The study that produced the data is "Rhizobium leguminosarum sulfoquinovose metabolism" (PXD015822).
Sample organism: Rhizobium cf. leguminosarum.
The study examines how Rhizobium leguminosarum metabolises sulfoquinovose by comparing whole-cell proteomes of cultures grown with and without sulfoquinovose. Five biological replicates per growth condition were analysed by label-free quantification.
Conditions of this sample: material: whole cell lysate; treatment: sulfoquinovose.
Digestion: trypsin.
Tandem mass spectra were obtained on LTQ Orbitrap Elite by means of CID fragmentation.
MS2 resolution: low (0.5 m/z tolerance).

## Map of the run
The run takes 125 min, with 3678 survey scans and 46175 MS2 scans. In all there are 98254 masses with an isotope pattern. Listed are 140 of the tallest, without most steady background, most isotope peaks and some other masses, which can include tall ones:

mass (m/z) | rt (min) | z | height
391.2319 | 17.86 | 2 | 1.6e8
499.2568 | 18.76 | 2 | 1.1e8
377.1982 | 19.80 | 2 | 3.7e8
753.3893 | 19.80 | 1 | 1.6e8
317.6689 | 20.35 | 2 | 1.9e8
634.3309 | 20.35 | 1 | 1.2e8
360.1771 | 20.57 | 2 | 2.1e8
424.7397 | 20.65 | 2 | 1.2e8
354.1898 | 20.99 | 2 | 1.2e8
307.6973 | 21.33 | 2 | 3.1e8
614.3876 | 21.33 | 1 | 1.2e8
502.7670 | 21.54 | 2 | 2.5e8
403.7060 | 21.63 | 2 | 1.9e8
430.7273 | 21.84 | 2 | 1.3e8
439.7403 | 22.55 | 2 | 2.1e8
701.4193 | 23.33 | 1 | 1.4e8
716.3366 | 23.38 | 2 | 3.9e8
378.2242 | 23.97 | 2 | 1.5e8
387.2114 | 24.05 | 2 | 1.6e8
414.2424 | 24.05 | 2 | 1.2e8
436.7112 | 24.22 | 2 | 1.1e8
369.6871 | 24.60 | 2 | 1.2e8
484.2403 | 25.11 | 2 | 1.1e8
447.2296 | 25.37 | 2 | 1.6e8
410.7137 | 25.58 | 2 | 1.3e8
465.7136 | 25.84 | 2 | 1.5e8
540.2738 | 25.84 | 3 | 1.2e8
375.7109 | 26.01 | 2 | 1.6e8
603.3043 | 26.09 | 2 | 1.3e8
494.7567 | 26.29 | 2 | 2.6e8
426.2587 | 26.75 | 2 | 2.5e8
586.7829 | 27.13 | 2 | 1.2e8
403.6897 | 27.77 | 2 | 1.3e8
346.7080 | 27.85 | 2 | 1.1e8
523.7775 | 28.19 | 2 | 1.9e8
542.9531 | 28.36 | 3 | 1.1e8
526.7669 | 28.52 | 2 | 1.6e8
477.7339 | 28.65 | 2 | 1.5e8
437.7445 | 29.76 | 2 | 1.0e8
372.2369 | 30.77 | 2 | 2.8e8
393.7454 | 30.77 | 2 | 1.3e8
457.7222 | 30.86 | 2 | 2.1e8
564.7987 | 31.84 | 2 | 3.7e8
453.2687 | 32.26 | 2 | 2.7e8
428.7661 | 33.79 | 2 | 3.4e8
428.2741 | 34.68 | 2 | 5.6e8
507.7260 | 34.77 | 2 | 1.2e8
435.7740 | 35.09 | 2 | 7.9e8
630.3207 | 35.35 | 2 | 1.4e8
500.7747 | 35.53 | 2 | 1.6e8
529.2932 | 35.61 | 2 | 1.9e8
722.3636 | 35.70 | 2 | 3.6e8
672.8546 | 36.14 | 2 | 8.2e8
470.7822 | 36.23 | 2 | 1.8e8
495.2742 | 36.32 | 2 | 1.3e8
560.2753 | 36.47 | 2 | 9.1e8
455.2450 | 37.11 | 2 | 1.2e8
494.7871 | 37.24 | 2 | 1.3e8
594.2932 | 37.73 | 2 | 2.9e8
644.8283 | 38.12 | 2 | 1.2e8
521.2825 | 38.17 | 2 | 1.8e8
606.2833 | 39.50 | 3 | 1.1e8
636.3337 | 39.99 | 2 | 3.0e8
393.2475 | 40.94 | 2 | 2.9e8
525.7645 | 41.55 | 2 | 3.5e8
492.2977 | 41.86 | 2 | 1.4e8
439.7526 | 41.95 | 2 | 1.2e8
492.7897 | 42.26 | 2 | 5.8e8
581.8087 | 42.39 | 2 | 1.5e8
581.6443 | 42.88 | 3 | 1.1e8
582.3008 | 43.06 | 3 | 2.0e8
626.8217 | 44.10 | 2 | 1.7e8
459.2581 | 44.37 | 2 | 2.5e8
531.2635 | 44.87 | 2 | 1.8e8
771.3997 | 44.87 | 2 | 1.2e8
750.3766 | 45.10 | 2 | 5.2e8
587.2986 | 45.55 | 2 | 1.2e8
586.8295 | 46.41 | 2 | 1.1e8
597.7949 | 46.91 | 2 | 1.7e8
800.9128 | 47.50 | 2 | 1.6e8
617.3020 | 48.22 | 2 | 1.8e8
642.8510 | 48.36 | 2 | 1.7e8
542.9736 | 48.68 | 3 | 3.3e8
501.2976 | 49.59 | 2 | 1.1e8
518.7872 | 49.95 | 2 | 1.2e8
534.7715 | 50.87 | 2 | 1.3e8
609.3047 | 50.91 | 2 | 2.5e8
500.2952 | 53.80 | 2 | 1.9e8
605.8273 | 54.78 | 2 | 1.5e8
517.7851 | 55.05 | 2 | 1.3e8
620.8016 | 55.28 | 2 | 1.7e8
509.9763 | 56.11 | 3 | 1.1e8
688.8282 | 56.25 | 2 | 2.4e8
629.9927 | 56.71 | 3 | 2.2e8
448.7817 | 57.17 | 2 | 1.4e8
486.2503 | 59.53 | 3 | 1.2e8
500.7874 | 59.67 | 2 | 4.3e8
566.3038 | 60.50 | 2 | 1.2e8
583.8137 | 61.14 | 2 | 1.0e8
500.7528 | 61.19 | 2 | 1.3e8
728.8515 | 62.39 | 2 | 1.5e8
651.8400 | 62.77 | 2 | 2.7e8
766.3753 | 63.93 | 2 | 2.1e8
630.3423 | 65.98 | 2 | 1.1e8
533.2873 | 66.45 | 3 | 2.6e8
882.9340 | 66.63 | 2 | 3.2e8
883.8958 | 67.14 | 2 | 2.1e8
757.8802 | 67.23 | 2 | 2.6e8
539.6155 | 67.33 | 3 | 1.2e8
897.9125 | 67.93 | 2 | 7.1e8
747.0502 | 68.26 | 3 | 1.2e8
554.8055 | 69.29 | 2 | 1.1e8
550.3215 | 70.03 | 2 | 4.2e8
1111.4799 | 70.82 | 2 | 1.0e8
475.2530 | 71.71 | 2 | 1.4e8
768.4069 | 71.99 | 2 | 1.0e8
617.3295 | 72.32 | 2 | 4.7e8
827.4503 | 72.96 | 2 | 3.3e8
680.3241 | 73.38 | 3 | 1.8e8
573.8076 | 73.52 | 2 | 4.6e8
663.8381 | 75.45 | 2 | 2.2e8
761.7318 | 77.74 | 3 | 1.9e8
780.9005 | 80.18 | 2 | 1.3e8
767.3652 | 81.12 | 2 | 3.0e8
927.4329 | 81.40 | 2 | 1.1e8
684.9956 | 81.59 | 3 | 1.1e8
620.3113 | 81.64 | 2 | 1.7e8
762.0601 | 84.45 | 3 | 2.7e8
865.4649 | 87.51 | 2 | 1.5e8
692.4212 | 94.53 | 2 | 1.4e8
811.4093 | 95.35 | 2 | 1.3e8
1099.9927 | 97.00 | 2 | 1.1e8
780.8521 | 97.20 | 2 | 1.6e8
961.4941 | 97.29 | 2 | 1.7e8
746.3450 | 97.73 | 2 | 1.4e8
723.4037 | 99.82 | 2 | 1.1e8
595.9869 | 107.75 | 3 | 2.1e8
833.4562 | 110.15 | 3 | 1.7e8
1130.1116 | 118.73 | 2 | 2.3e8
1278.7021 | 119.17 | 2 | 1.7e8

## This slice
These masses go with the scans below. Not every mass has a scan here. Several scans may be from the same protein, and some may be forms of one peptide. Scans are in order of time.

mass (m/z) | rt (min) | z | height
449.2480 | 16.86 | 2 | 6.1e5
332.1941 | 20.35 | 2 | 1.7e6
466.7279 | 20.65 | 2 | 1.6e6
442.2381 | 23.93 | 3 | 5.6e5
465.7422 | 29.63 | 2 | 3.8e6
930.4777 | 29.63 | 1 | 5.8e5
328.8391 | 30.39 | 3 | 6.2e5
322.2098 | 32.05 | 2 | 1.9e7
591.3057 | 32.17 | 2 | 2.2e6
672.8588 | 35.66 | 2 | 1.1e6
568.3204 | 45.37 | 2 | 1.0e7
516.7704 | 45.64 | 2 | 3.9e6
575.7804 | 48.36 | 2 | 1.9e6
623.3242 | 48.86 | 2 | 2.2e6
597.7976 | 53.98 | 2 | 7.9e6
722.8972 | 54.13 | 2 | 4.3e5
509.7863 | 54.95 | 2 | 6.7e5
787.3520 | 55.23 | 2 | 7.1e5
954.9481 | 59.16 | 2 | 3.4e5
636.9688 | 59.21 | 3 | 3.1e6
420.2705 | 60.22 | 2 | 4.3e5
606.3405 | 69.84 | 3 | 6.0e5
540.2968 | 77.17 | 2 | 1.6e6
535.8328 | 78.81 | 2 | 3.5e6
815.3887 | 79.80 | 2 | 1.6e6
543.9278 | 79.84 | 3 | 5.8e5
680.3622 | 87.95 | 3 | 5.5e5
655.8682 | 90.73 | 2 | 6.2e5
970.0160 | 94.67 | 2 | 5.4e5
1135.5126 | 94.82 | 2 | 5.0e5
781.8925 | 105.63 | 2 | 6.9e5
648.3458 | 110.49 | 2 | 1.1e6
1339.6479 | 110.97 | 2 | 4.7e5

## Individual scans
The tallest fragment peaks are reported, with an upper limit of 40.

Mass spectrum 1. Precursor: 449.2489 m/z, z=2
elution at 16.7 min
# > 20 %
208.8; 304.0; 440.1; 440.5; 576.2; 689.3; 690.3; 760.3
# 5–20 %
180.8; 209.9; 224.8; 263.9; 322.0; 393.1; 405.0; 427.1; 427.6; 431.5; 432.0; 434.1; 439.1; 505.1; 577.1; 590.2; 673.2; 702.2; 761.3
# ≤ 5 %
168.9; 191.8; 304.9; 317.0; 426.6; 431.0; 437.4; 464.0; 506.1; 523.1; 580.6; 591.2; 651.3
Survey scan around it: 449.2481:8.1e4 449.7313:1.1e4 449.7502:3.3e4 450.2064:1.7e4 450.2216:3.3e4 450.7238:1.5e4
Proposed peptides:
- HALAASATR, very strong, 99%
Assignments:
689.3,y7
208.8,b2
440.1,p-H2O^2
576.2,y6
760.3,y8
690.3,y7 iso1
304.0,b3-H2O
505.1,y5
322.0,b3
180.8,a2
577.1,y6 iso1
761.3,y8 iso1
393.1,b4
434.1,y4
464.0,b5
506.1,y5 iso1

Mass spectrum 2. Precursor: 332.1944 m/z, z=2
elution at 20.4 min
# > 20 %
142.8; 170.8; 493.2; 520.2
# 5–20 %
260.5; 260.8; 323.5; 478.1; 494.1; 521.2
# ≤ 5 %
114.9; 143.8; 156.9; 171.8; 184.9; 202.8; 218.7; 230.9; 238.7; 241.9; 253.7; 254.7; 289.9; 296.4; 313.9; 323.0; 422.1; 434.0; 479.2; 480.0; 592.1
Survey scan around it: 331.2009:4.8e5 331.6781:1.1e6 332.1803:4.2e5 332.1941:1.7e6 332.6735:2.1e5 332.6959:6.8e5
Proposed peptides: no peptide assigned

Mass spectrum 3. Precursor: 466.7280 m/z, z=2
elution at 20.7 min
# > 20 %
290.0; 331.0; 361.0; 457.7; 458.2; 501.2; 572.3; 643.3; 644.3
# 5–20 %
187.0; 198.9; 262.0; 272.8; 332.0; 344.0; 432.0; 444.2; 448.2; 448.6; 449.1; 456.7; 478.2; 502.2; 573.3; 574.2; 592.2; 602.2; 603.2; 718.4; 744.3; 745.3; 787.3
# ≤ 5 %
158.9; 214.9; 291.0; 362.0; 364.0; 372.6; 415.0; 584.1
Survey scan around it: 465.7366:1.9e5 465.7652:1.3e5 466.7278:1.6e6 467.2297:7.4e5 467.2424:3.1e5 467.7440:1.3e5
Proposed peptides:
- C(cam)EAAGLPSK, very strong, 99%
Assignments:
457.7,p-H2O^2
643.3,y7
331.0,y3
572.3,y6
501.2,y5
290.0,b2
361.0,b3
644.3,y7 iso1
602.2,b6
432.0,b4
573.3,y6 iso1
262.0,a2
502.2,y5 iso1
444.2,y4
603.2,b6 iso1
344.0,b3-NH3
362.0,b3 iso1
415.0,b4-NH3
584.1,b6-H2O

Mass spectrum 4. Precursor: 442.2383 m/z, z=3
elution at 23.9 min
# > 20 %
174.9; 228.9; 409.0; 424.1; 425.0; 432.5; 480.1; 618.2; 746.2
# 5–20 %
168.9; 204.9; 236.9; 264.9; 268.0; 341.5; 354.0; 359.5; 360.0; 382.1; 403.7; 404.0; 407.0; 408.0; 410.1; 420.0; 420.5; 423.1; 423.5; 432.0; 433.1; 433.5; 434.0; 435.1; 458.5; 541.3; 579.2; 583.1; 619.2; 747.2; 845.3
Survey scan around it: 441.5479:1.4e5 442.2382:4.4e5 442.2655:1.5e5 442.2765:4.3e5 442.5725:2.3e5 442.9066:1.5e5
Proposed peptides:
- DKIEPYVAPHR, very strong, 99%
Assignments:
409.0,y3
174.9,y1
480.1,y4
746.2,b6
423.1,b7^2
420.0,y7^2
845.3,b7
579.2,y5
747.2,b6 iso1
410.1,y3 iso1
458.5,b8^2
583.1,b5
541.3,y9^2
404.0,y10^3

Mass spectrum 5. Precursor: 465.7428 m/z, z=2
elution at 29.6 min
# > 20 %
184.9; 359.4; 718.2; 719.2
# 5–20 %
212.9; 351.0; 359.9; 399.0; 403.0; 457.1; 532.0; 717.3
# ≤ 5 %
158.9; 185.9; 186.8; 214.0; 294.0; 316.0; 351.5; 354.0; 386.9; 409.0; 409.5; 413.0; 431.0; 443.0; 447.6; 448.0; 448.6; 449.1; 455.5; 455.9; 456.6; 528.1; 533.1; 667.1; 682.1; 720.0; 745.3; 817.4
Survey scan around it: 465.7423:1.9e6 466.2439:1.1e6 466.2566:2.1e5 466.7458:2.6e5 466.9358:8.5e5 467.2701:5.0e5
Proposed peptides:
- LVWENNR, very strong, 98%
Assignments:
718.2,y5
359.4,y5^2
719.2,y5 iso1
184.9,a2
212.9,b2
532.0,y4
403.0,y3
399.0,b3
528.1,b4
409.0,y6^2
456.6,p-H2O^2
533.1,y4 iso1
158.9,imm W

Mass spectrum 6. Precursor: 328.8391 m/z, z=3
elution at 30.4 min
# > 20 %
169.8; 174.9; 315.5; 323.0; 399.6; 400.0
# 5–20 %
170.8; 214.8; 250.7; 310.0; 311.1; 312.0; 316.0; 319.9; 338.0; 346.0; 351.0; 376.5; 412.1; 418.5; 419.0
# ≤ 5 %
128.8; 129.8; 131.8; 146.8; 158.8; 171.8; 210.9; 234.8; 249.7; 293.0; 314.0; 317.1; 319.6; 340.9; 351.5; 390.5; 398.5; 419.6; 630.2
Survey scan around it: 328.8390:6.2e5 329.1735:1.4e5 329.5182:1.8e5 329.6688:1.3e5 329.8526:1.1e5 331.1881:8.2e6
Proposed peptides:
- WPAFHAGAK, weak, 50%
Assignments:
399.6,y8^2
323.0,p-H2O^3
315.5,y6^2
311.1,b5-H2O^2
351.0,y7^2
346.0,y4
630.2,y6

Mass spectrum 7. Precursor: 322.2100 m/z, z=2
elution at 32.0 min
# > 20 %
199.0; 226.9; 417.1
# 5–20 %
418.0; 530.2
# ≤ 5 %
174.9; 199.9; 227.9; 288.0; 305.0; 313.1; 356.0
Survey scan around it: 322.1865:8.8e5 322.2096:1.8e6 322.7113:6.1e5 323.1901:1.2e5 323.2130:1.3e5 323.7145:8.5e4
Proposed peptides:
- LIAAAGK, moderate, 80%
- ILAAAGK, very weak, 10%
Leucine and isoleucine cannot be told apart here.
Assignments for the first candidate:
417.1,y5
199.0,a2
226.9,b2
418.0,y5 iso1
530.2,y6

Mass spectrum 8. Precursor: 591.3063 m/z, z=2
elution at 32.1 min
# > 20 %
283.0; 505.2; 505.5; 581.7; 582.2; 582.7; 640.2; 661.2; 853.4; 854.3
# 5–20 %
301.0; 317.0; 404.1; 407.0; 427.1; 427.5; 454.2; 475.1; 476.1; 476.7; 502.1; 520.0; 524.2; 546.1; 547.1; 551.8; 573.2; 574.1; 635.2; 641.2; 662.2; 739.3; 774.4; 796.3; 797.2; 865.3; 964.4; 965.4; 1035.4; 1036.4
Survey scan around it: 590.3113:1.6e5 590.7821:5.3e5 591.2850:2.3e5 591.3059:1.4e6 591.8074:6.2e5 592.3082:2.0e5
Proposed peptides:
- GDGVGGVWHVAK, very strong, 99%
Assignments:
853.4,y8
505.2,y10^2
582.2,p-H2O^2
640.2,y5
854.3,y8 iso1
796.3,y7
454.2,y4
1035.4,b11
964.4,b10
427.1,y8^2
301.0,a4
797.2,y7 iso1
476.7,y9^2
641.2,y5 iso1
524.2,b7-H2O
865.3,b9
1036.4,b11 iso1
965.4,b10 iso1
317.0,y3
739.3,y6

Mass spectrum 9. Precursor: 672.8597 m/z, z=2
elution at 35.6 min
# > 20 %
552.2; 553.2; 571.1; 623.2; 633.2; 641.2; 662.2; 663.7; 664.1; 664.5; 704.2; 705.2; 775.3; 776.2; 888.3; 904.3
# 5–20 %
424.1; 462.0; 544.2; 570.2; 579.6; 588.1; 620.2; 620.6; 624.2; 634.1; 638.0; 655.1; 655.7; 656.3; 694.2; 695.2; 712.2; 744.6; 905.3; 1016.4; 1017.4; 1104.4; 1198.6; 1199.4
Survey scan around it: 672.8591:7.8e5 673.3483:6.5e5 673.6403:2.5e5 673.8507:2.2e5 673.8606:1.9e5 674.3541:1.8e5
Proposed peptides:
- SVAAQIAAGNSDIK, very strong, 99%
Assignments:
775.3,y8
633.2,y6
704.2,y7
664.1,p-H2O^2
776.2,y8 iso1
888.3,y9
553.2,b6-NH3
552.2,b6-H2O
623.2,b7-H2O
641.2,b7
705.2,y7 iso1
694.2,b8-H2O
634.1,y6 iso1
1198.6,b13
579.6,y12^2
462.0,y4
544.2,y11^2
1016.4,y10
712.2,b8
570.2,b6

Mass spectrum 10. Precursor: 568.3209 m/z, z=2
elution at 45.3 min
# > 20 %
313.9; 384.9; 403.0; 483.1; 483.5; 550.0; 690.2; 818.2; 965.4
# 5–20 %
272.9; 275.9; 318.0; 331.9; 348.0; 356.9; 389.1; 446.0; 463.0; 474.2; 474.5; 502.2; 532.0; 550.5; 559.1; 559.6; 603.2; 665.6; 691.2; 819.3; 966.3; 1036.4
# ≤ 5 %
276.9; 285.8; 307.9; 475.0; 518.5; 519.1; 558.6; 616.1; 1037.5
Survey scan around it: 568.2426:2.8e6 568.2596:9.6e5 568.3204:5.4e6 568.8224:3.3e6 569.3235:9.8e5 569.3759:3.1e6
Proposed peptides:
- VAFQSTIIEK, very strong, 99%
Assignments:
483.1,y8^2
690.2,y6
965.4,y8
818.2,y7
275.9,y2
966.3,y8 iso1
691.2,y6 iso1
559.1,p-H2O^2
474.2,y8-H2O^2
389.1,y3
819.3,y7 iso1
603.2,y5
446.0,b4
1036.4,y9
318.0,b3
502.2,y4
1037.5,y9 iso1
616.1,b6-H2O

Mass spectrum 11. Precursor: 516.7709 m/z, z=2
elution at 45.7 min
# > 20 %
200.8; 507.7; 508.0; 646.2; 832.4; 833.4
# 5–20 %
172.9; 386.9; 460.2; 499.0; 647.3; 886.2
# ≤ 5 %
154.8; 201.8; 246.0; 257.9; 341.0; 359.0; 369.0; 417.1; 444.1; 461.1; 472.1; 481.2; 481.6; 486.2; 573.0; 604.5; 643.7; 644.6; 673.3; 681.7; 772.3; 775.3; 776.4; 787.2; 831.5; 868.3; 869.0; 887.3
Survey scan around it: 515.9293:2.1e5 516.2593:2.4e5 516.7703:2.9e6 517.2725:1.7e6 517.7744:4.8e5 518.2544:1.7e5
Proposed peptides:
- AEGEWTLVK, very strong, 99%
Assignments:
832.4,y7
833.4,y7 iso1
507.7,p-H2O^2
646.2,y5
200.8,b2
886.2,b8
386.9,b4
172.9,a2
460.2,y4
647.3,y5 iso1
775.3,y6
481.2,y8^2
887.3,b8 iso1
868.3,b8-H2O
246.0,y2
369.0,b4-H2O
787.2,b7
257.9,b3
573.0,b5
341.0,y3-H2O
776.4,y6 iso1

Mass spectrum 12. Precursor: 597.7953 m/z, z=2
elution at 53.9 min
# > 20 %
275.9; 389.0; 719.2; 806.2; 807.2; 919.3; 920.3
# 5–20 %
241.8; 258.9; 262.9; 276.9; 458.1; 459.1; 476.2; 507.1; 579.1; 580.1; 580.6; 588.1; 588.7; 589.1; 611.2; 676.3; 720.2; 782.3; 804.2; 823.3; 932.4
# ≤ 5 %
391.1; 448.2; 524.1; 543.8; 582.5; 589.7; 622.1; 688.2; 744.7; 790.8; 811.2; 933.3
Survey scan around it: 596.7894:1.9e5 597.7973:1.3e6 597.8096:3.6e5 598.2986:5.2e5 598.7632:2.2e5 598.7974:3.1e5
Proposed peptides:
- FQISPDGQFR, very strong, 98%
Assignments:
919.3,y8
806.2,y7
719.2,y6
275.9,b2
920.3,y8 iso1
807.2,y7 iso1
389.0,b3
476.2,b4
720.2,y6 iso1
258.9,b2-NH3
588.7,p-H2O^2
458.1,b4-H2O
507.1,y4
524.1,y9^2
688.2,b6
622.1,y5
448.2,a4

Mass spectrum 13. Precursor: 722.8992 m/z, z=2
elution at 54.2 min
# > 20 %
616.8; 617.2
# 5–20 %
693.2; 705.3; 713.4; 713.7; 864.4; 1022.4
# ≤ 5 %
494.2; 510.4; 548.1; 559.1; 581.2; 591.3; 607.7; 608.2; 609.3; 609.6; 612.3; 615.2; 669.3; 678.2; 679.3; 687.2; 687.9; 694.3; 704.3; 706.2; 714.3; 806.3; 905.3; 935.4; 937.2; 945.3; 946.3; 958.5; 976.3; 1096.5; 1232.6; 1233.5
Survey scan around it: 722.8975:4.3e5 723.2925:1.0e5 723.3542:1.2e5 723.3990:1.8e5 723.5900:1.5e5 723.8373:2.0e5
Proposed peptides:
- VLPLSAN(deam)ETAVTTK, moderate, 70%
Assignments:
616.8,y12^2
864.4,y8
1022.4,y10
935.4,y9
581.2,b6
1232.6,y12
1096.5,b11
1233.5,y12 iso1

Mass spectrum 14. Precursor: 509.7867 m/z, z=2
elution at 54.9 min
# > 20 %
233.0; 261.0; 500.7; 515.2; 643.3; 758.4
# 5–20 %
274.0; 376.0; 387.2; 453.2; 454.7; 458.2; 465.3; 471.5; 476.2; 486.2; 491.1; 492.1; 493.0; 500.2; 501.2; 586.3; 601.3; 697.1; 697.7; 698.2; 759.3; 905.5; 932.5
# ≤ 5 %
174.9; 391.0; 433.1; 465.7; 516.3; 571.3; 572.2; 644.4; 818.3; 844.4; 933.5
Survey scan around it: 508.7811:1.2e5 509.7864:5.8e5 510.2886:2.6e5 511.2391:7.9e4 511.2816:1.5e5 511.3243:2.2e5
Proposed peptides:
- IFDGAGALVR, very strong, 99%
Assignments:
758.4,y8
515.2,y5
500.7,p-H2O^2
233.0,a2
643.3,y7
261.0,b2
376.0,b3
759.3,y8 iso1
453.2,y9^2
905.5,y9
274.0,y2
458.2,y4
387.2,y3
476.2,a5
586.3,y6
486.2,b5-H2O
516.3,y5 iso1
844.4,b9
433.1,b4
174.9,y1
644.4,y7 iso1

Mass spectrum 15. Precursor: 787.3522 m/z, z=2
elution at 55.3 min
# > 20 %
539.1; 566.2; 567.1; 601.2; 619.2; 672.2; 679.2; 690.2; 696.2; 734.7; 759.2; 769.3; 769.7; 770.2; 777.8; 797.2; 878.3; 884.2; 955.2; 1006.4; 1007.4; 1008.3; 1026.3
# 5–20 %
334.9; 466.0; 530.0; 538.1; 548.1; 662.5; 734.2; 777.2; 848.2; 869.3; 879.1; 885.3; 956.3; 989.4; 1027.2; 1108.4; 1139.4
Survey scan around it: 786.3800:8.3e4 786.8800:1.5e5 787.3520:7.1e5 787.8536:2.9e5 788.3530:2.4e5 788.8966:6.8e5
Proposed peptides:
- SEFALAASTETMC(cam)R, very strong, 99%
Assignments:
955.2,y8
884.2,y7
567.1,y4
1007.4,b10
1026.3,y9
797.2,y6
1008.3,b10 iso1
672.2,b7-H2O
878.3,b9
696.2,y5
690.2,b7
619.2,b6
601.2,b6-H2O
679.2,y5-NH3 or y12^2
759.2,b8-H2O
1027.2,y9 iso1
1139.4,y10
989.4,b10-H2O
548.1,b5
956.3,y8 iso1
777.2,b8
885.3,y7 iso1
334.9,y2
466.0,y3
530.0,b5-H2O
1108.4,b11

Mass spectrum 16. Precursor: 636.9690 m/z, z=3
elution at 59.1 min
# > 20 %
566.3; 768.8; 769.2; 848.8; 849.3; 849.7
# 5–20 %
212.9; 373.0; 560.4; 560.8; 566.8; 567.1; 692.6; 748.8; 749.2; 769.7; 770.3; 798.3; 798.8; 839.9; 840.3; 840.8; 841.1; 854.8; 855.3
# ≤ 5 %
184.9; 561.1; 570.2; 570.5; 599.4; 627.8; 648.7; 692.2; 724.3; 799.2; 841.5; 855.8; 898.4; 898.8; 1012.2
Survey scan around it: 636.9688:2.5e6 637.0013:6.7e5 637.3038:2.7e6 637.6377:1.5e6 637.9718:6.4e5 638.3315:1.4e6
Proposed peptides:
- LVC(cam)PYHQWTYDLEGK, strong, 90%
Assignments:
848.8,y13^2
769.2,y12^2
566.3,y13^3
840.3,y13-NH3^2 or y13-H2O^2
373.0,b3
212.9,b2
570.2,y9^2
184.9,a2
724.3,y6

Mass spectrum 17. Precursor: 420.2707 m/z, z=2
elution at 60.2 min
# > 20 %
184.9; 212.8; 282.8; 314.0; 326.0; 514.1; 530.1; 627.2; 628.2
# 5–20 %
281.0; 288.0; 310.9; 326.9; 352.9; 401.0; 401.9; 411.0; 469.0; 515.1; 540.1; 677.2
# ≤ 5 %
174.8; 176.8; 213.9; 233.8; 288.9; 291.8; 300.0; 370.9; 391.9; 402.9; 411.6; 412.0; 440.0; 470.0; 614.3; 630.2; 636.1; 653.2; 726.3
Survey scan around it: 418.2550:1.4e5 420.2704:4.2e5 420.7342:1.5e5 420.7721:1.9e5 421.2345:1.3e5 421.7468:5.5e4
Proposed peptides:
- LVLPELR, strong, 90%
Assignments:
627.2,y5
514.1,y4
212.8,b2
314.0,y5^2
326.0,b3
184.9,a2
628.2,y5 iso1
515.1,y4 iso1
288.0,y2
174.8,y1
726.3,y6

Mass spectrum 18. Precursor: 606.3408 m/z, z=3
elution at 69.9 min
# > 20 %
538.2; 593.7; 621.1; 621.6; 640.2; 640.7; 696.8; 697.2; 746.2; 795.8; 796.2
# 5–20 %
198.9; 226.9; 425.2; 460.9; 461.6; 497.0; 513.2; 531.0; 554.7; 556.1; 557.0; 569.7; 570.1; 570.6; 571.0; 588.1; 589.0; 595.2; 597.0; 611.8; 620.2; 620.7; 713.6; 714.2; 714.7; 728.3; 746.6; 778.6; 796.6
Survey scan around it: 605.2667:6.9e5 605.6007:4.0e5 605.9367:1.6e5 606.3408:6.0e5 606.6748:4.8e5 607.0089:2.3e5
Proposed peptides:
- LIVVIGPC(cam)SIHDPVAAR, strong, 90%
Assignments:
640.2,y12^2
795.8,y15^2
696.8,y13^2
746.2,y14^2
538.2,b5
425.2,b4
531.0,y15^3
595.2,b6 or b11^2
513.2,y5
226.9,b2
611.8,y11^2
198.9,a2

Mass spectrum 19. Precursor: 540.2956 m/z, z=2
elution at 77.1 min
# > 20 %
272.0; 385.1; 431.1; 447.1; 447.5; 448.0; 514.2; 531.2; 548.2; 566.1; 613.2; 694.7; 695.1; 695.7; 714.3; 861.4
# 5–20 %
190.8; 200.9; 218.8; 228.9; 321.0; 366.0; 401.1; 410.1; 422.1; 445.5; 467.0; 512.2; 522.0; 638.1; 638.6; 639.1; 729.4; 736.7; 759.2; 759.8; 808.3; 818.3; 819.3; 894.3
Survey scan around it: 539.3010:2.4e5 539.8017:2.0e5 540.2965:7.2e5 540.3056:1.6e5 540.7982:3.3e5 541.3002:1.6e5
Proposed peptides:
- FAFTVEIPR, very strong, 99%
Assignments:
695.1,b6
531.2,p-H2O^2
514.2,y4
861.4,y7
714.3,y6
431.1,y7^2
613.2,y5
548.2,b5-H2O
272.0,y2
566.1,b5
385.1,y3
366.0,b3
808.3,b7
218.8,b2
467.0,b4
200.9,b2-H2O

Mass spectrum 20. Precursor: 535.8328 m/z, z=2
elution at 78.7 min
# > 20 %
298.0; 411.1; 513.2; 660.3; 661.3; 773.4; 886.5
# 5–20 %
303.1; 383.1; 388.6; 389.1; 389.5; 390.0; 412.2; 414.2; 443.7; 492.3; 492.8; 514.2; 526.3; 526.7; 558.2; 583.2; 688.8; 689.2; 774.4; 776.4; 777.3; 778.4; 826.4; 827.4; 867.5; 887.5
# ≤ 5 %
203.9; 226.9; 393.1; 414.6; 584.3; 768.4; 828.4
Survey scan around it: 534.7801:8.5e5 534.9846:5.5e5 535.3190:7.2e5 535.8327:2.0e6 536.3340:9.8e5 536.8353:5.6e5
Proposed peptides:
- SPILFPIVGK, very strong, 99%
Assignments:
660.3,y6
773.4,y7
411.1,b4
513.2,y5
661.3,y6 iso1
298.0,b3
886.5,y8
774.4,y7 iso1
492.3,y9^2
887.5,y8 iso1
558.2,b5
526.7,p-H2O^2
383.1,a4
412.2,b4 iso1
443.7,y8^2
514.2,y5 iso1
867.5,b8
303.1,y3
393.1,b4-H2O
768.4,b7
203.9,y2

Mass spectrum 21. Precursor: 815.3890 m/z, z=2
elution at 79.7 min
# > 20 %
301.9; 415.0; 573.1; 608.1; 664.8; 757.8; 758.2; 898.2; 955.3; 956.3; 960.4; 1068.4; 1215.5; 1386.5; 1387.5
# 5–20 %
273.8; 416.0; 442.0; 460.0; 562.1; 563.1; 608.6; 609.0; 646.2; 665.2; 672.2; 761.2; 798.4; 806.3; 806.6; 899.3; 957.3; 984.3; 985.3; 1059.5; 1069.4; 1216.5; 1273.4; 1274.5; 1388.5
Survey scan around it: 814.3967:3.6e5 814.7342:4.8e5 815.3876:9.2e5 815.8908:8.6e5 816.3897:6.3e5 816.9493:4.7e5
Proposed peptides:
- DWLFIGHDC(cam)ELPK, very strong, 99%
Assignments:
955.3,y8
1386.5,b11
1068.4,y9
956.3,y8 iso1
758.2,y12^2
415.0,b3
1387.5,b11 iso1
664.8,y11^2
1215.5,y10
301.9,b2
608.1,y10^2
898.2,y7
562.1,b4
1069.4,y9 iso1
1216.5,y10 iso1
646.2,y5
1273.4,b10
984.3,b8
1274.5,b10 iso1
761.2,y6
899.3,y7 iso1
806.3,p-H2O^2
416.0,b3 iso1
985.3,b8 iso1

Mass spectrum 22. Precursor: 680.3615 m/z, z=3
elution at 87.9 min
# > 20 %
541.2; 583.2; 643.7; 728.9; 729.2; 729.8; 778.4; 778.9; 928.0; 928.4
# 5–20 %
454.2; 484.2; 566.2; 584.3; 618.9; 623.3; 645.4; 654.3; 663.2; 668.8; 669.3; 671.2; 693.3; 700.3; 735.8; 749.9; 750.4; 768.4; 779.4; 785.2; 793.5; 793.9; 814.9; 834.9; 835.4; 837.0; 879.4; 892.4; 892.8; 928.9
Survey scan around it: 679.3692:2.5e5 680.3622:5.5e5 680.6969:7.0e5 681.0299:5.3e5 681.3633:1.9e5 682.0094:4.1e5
Proposed peptides: unknown

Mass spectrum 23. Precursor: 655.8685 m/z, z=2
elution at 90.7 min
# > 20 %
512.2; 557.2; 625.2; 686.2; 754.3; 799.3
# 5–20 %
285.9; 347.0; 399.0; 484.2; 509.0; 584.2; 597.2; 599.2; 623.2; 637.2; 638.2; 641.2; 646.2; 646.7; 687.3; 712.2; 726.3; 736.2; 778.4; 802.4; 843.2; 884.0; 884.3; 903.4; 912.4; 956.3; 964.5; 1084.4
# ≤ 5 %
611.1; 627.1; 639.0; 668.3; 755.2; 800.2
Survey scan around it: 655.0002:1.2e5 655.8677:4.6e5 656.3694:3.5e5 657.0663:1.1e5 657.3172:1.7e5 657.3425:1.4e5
Proposed peptides:
- GIDLLLEPIN(deam)GR, strong, 90%
Assignments:
557.2,y5
686.2,y6
799.3,y7
754.3,b7
625.2,b6
512.2,b5
912.4,y8
399.0,b4
484.2,a5
347.0,y3
646.7,p-H2O^2
964.5,b9
736.2,b7-H2O
597.2,a6
687.3,y6 iso1
726.3,a7
285.9,b3
800.2,y7 iso1
755.2,b7 iso1
668.3,y6-H2O

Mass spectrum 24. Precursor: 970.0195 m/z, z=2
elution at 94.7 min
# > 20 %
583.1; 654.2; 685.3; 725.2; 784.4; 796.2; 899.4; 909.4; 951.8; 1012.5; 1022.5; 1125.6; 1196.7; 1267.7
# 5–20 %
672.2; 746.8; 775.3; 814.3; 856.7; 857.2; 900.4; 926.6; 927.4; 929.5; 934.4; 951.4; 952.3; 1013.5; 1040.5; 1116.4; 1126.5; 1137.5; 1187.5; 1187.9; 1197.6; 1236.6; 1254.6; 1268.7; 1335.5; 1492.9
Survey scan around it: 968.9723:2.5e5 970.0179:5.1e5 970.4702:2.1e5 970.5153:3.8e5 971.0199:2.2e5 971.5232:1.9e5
Proposed peptides:
- EPYGPGAAALIDVPAALSAR, very strong, 99%
Assignments:
685.3,y7
1012.5,y10
899.4,y9
1267.7,y13
1125.6,y11
654.2,b7-H2O
1196.7,y12
796.2,b9-H2O
583.1,b6-H2O
784.4,y8
725.2,b8-H2O
909.4,b10-H2O
1022.5,b11-H2O
1040.5,b11
775.3,y17^2
1268.7,y13 iso1
814.3,b9
1126.5,y11 iso1
927.4,b10
1236.6,b13-H2O
1254.6,b13
1013.5,y10 iso1
1197.6,y12 iso1
746.8,y16^2
857.2,y18^2
1492.9,y16
1137.5,b12-H2O
672.2,b7
900.4,y9 iso1

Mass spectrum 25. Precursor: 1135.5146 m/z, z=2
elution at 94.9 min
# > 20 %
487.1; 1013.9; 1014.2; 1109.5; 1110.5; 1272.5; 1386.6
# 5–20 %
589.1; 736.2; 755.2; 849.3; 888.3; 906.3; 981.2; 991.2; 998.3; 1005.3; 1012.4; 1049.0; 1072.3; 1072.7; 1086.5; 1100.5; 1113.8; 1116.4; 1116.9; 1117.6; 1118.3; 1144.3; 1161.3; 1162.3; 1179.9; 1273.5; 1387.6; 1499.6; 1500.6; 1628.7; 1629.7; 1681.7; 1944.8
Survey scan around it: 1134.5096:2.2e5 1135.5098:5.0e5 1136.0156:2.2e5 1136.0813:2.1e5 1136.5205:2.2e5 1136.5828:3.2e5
Proposed peptides:
- NEPDGEELNYPYLFGEIDR, very strong, 99%
Assignments:
1013.9,y17^2
1109.5,y9
1272.5,y10
1110.5,y9 iso1
1386.6,y11
736.2,y6
1273.5,y10 iso1
1499.6,y12
1628.7,y13
1005.3,y17-H2O^2 or y17-NH3^2
849.3,y7
1161.3,b10
1387.6,y11 iso1
1144.3,b10-NH3
1012.4,y8
589.1,y5
1629.7,y13 iso1
981.2,b9-NH3
1162.3,b10 iso1
1500.6,y12 iso1
998.3,b9
1681.7,b14

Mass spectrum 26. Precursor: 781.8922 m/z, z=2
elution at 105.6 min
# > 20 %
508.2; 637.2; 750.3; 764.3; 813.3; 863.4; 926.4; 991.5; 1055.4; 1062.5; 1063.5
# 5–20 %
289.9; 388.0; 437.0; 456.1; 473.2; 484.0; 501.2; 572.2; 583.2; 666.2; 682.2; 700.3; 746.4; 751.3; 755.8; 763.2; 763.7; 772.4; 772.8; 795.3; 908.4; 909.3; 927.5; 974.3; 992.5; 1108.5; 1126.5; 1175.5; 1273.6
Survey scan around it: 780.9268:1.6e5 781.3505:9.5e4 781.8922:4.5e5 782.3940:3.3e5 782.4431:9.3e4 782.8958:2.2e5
Proposed peptides:
- ANSDLAQLIEAFDR, very strong, 99%
Assignments:
1062.5,y9
637.2,y5
750.3,y6
991.5,y8
508.2,y4
863.4,y7
926.4,b9
1055.4,b10
1063.5,y9 iso1
813.3,b8
501.2,b5
908.4,b9-H2O
1175.5,y10
437.0,y3
1108.5,b11-H2O
388.0,b4
473.2,a5
1273.6,b12
700.3,b7
1126.5,b11
572.2,b6
795.3,b8-H2O
751.3,y6 iso1
992.5,y8 iso1
746.4,y13^2
772.8,p-H2O^2
289.9,y2
484.0,b5-NH3
682.2,b7-H2O
927.5,b9 iso1
974.3,y8-NH3

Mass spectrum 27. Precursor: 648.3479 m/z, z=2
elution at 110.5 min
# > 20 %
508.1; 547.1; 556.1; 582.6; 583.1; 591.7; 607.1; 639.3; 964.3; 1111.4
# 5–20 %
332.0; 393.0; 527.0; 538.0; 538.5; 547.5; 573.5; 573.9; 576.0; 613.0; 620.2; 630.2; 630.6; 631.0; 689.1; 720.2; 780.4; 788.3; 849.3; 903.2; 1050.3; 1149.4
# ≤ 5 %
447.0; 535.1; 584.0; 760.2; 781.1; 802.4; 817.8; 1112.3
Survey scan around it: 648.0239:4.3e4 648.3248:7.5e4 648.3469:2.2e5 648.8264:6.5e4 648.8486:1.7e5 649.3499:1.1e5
Proposed peptides:
- ALFDELVDFVK, very strong, 99%
Assignments:
639.3,p-H2O^2
1111.4,y9
556.1,y9^2
508.1,y4
964.3,y8
547.1,y9-H2O^2
607.1,y5
788.3,b7
1149.4,b10
720.2,y6
849.3,y7
689.1,b6
903.2,b8
576.0,b5
393.0,y3
332.0,b3
1050.3,b9
760.2,a7
447.0,b4
1112.3,y9 iso1

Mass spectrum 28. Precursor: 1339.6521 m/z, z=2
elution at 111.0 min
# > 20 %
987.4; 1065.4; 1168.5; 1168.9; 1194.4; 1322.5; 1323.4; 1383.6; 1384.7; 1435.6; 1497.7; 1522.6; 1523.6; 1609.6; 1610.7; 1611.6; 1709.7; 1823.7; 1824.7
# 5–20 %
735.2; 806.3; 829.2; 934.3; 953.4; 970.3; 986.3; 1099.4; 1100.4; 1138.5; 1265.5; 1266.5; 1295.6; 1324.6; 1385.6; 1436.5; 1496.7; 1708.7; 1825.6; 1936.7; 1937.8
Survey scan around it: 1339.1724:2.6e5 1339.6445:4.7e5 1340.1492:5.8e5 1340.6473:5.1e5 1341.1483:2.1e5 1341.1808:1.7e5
Proposed peptides:
- IGNQDLTIDVSSLGAEMQALTSSDGR, very strong, 99%
Assignments:
1322.5,y13
1824.7,y18 iso1
1823.7,y18
1609.6,y16
1323.4,y13 iso1
1610.7,y16 iso1
1522.6,y15
1523.6,y15 iso1
1435.6,y14
1194.4,y11
1065.4,y10
1708.7,y17
735.2,y7
806.3,y8
934.3,y9
970.3,b9
1436.5,y14 iso1
953.4,b9-NH3
1265.5,y12
1936.7,y19
1266.5,y12 iso1
1138.5,b11-H2O
1937.8,y19 iso1

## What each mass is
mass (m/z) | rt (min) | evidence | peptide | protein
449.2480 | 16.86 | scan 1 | HALAASATR | Aspartate aminotransferase (A0A179BPI8)
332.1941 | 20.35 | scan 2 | unassigned | -
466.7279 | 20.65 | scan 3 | C(cam)EAAGLPSK | Rieske (2Fe-2S) protein (A0A154IJ46)
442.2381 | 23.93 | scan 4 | DKIEPYVAPHR | Rieske (2Fe-2S) protein (A0A154IJ46)
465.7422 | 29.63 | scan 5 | LVWENNR | Rieske (2Fe-2S) protein (A0A154IJ46)
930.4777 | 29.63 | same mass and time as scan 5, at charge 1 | LVWENNR | Rieske (2Fe-2S) protein (A0A154IJ46)
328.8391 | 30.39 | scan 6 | WPAFHAGAK (only a guess) | Lipoprotein with Yx(FWY)xxD motif (A0A7Y2R9D2), if the peptide is right
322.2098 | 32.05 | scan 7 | LIAAAGK (I or L uncertain) | Aspartate aminotransferase (A0A179BPI8)
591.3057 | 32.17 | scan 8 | GDGVGGVWHVAK | Lipoprotein with Yx(FWY)xxD motif (A0A7Y2R9D2)
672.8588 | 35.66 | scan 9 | SVAAQIAAGNSDIK | Phospho-2-dehydro-3-deoxyheptonate aldolase (A0ABD7PSC1)
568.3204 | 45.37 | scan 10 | VAFQSTIIEK | Rieske (2Fe-2S) protein (A0A154IJ46)
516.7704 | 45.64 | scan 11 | AEGEWTLVK | Lipoprotein with Yx(FWY)xxD motif (A0A7Y2R9D2)
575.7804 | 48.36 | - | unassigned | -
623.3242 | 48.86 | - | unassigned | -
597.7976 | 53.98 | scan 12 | FQISPDGQFR | Rieske (2Fe-2S) protein (A0A154IJ46)
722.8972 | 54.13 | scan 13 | VLPLSAN(deam)ETAVTTK (uncertain) | Rieske (2Fe-2S) protein (A0A154IJ46), if the peptide is right
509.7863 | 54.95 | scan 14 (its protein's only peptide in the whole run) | IFDGAGALVR | Protocatechuate 3,4-dioxygenase subunit alpha (A0A179BV43) (rests on one peptide)
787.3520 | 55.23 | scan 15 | SEFALAASTETMC(cam)R | Aldose 1-epimerase family protein (A0A7Y2R448)
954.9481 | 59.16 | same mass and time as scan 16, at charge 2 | LVC(cam)PYHQWTYDLEGK | Rieske (2Fe-2S) protein (A0A154IJ46)
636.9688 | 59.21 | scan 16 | LVC(cam)PYHQWTYDLEGK | Rieske (2Fe-2S) protein (A0A154IJ46)
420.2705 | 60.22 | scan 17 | LVLPELR | Nitrilotriacetate monooxygenase (A0A154ICL0)
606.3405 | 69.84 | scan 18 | LIVVIGPC(cam)SIHDPVAAR | Phospho-2-dehydro-3-deoxyheptonate aldolase (A0ABD7PSC1)
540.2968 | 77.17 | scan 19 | FAFTVEIPR | Aldose 1-epimerase family protein (A0A7Y2R448)
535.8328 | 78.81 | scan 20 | SPILFPIVGK | Aldose 1-epimerase family protein (A0A7Y2R448)
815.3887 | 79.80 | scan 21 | DWLFIGHDC(cam)ELPK | Rieske (2Fe-2S) protein (A0A154IJ46)
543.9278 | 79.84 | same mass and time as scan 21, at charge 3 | DWLFIGHDC(cam)ELPK | Rieske (2Fe-2S) protein (A0A154IJ46)
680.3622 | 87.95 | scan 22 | unassigned | -
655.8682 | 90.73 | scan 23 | GIDLLLEPIN(deam)GR | Hydroxypyruvate isomerase (A0A154IFJ1)
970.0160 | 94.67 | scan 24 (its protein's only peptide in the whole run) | EPYGPGAAALIDVPAALSAR | Sugar phosphate isomerase (A0A154IQ05) (rests on one peptide)
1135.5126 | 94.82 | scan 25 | NEPDGEELNYPYLFGEIDR | Hydroxypyruvate isomerase (A0A154IFJ1)
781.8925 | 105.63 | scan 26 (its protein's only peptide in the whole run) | ANSDLAQLIEAFDR | Uncharacterized protein (A0A1L3Z8H8) (rests on one peptide)
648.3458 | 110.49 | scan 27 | ALFDELVDFVK | Nitrilotriacetate monooxygenase (A0A154ICL0)
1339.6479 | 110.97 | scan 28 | IGNQDLTIDVSSLGAEMQALTSSDGR | Aldose 1-epimerase family protein (A0A7Y2R448)

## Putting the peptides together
- Scans 1 and 7: 2 peptides of Aspartate aminotransferase (A4U53_25315, A0A179BPI8, Rhizobium leguminosarum). These scans cover residues 251-259 and 294-300 of its 364 residues.
- Scans 3, 4, 5, 10, 12, 16 and 21: 7 peptides of Rieske (2Fe-2S) protein (A4A59_17340, A0A154IJ46, Rhizobium leguminosarum). These scans cover residues 42-54, 103-117, 163-173, 179-188, 193-199 and 240-258 of its 414 residues. Scan 13 may belong here too.
- Scans 8 and 11: 2 peptides of Lipoprotein with Yx(FWY)xxD motif (HLI17_26605, A0A7Y2R9D2, Rhizobium laguerreae). These scans cover residues 75-83 and 112-123 of its 123 residues. Scan 6 may belong here too.
- Scans 9 and 18: 2 peptides of Phospho-2-dehydro-3-deoxyheptonate aldolase (ELI19_11135, A0ABD7PSC1, Rhizobium leguminosarum). These scans cover residues 54-70 and 284-297 of its 353 residues.
- Scans 15, 19, 20 and 28: 4 peptides of Aldose 1-epimerase family protein (HLI17_11815, A0A7Y2R448, Rhizobium laguerreae). These scans cover residues 7-32, 47-56, 80-93 and 281-289 of its 289 residues.
- Scans 17 and 27: 2 peptides of Nitrilotriacetate monooxygenase (A4A59_03695, A0A154ICL0, Rhizobium leguminosarum). These scans cover residues 339-349 and 410-416 of its 451 residues.
- Scans 23 and 25: 2 peptides of Hydroxypyruvate isomerase (A4A59_21680, A0A154IFJ1, Rhizobium leguminosarum). These scans cover residues 135-146 and 210-228 of its 258 residues.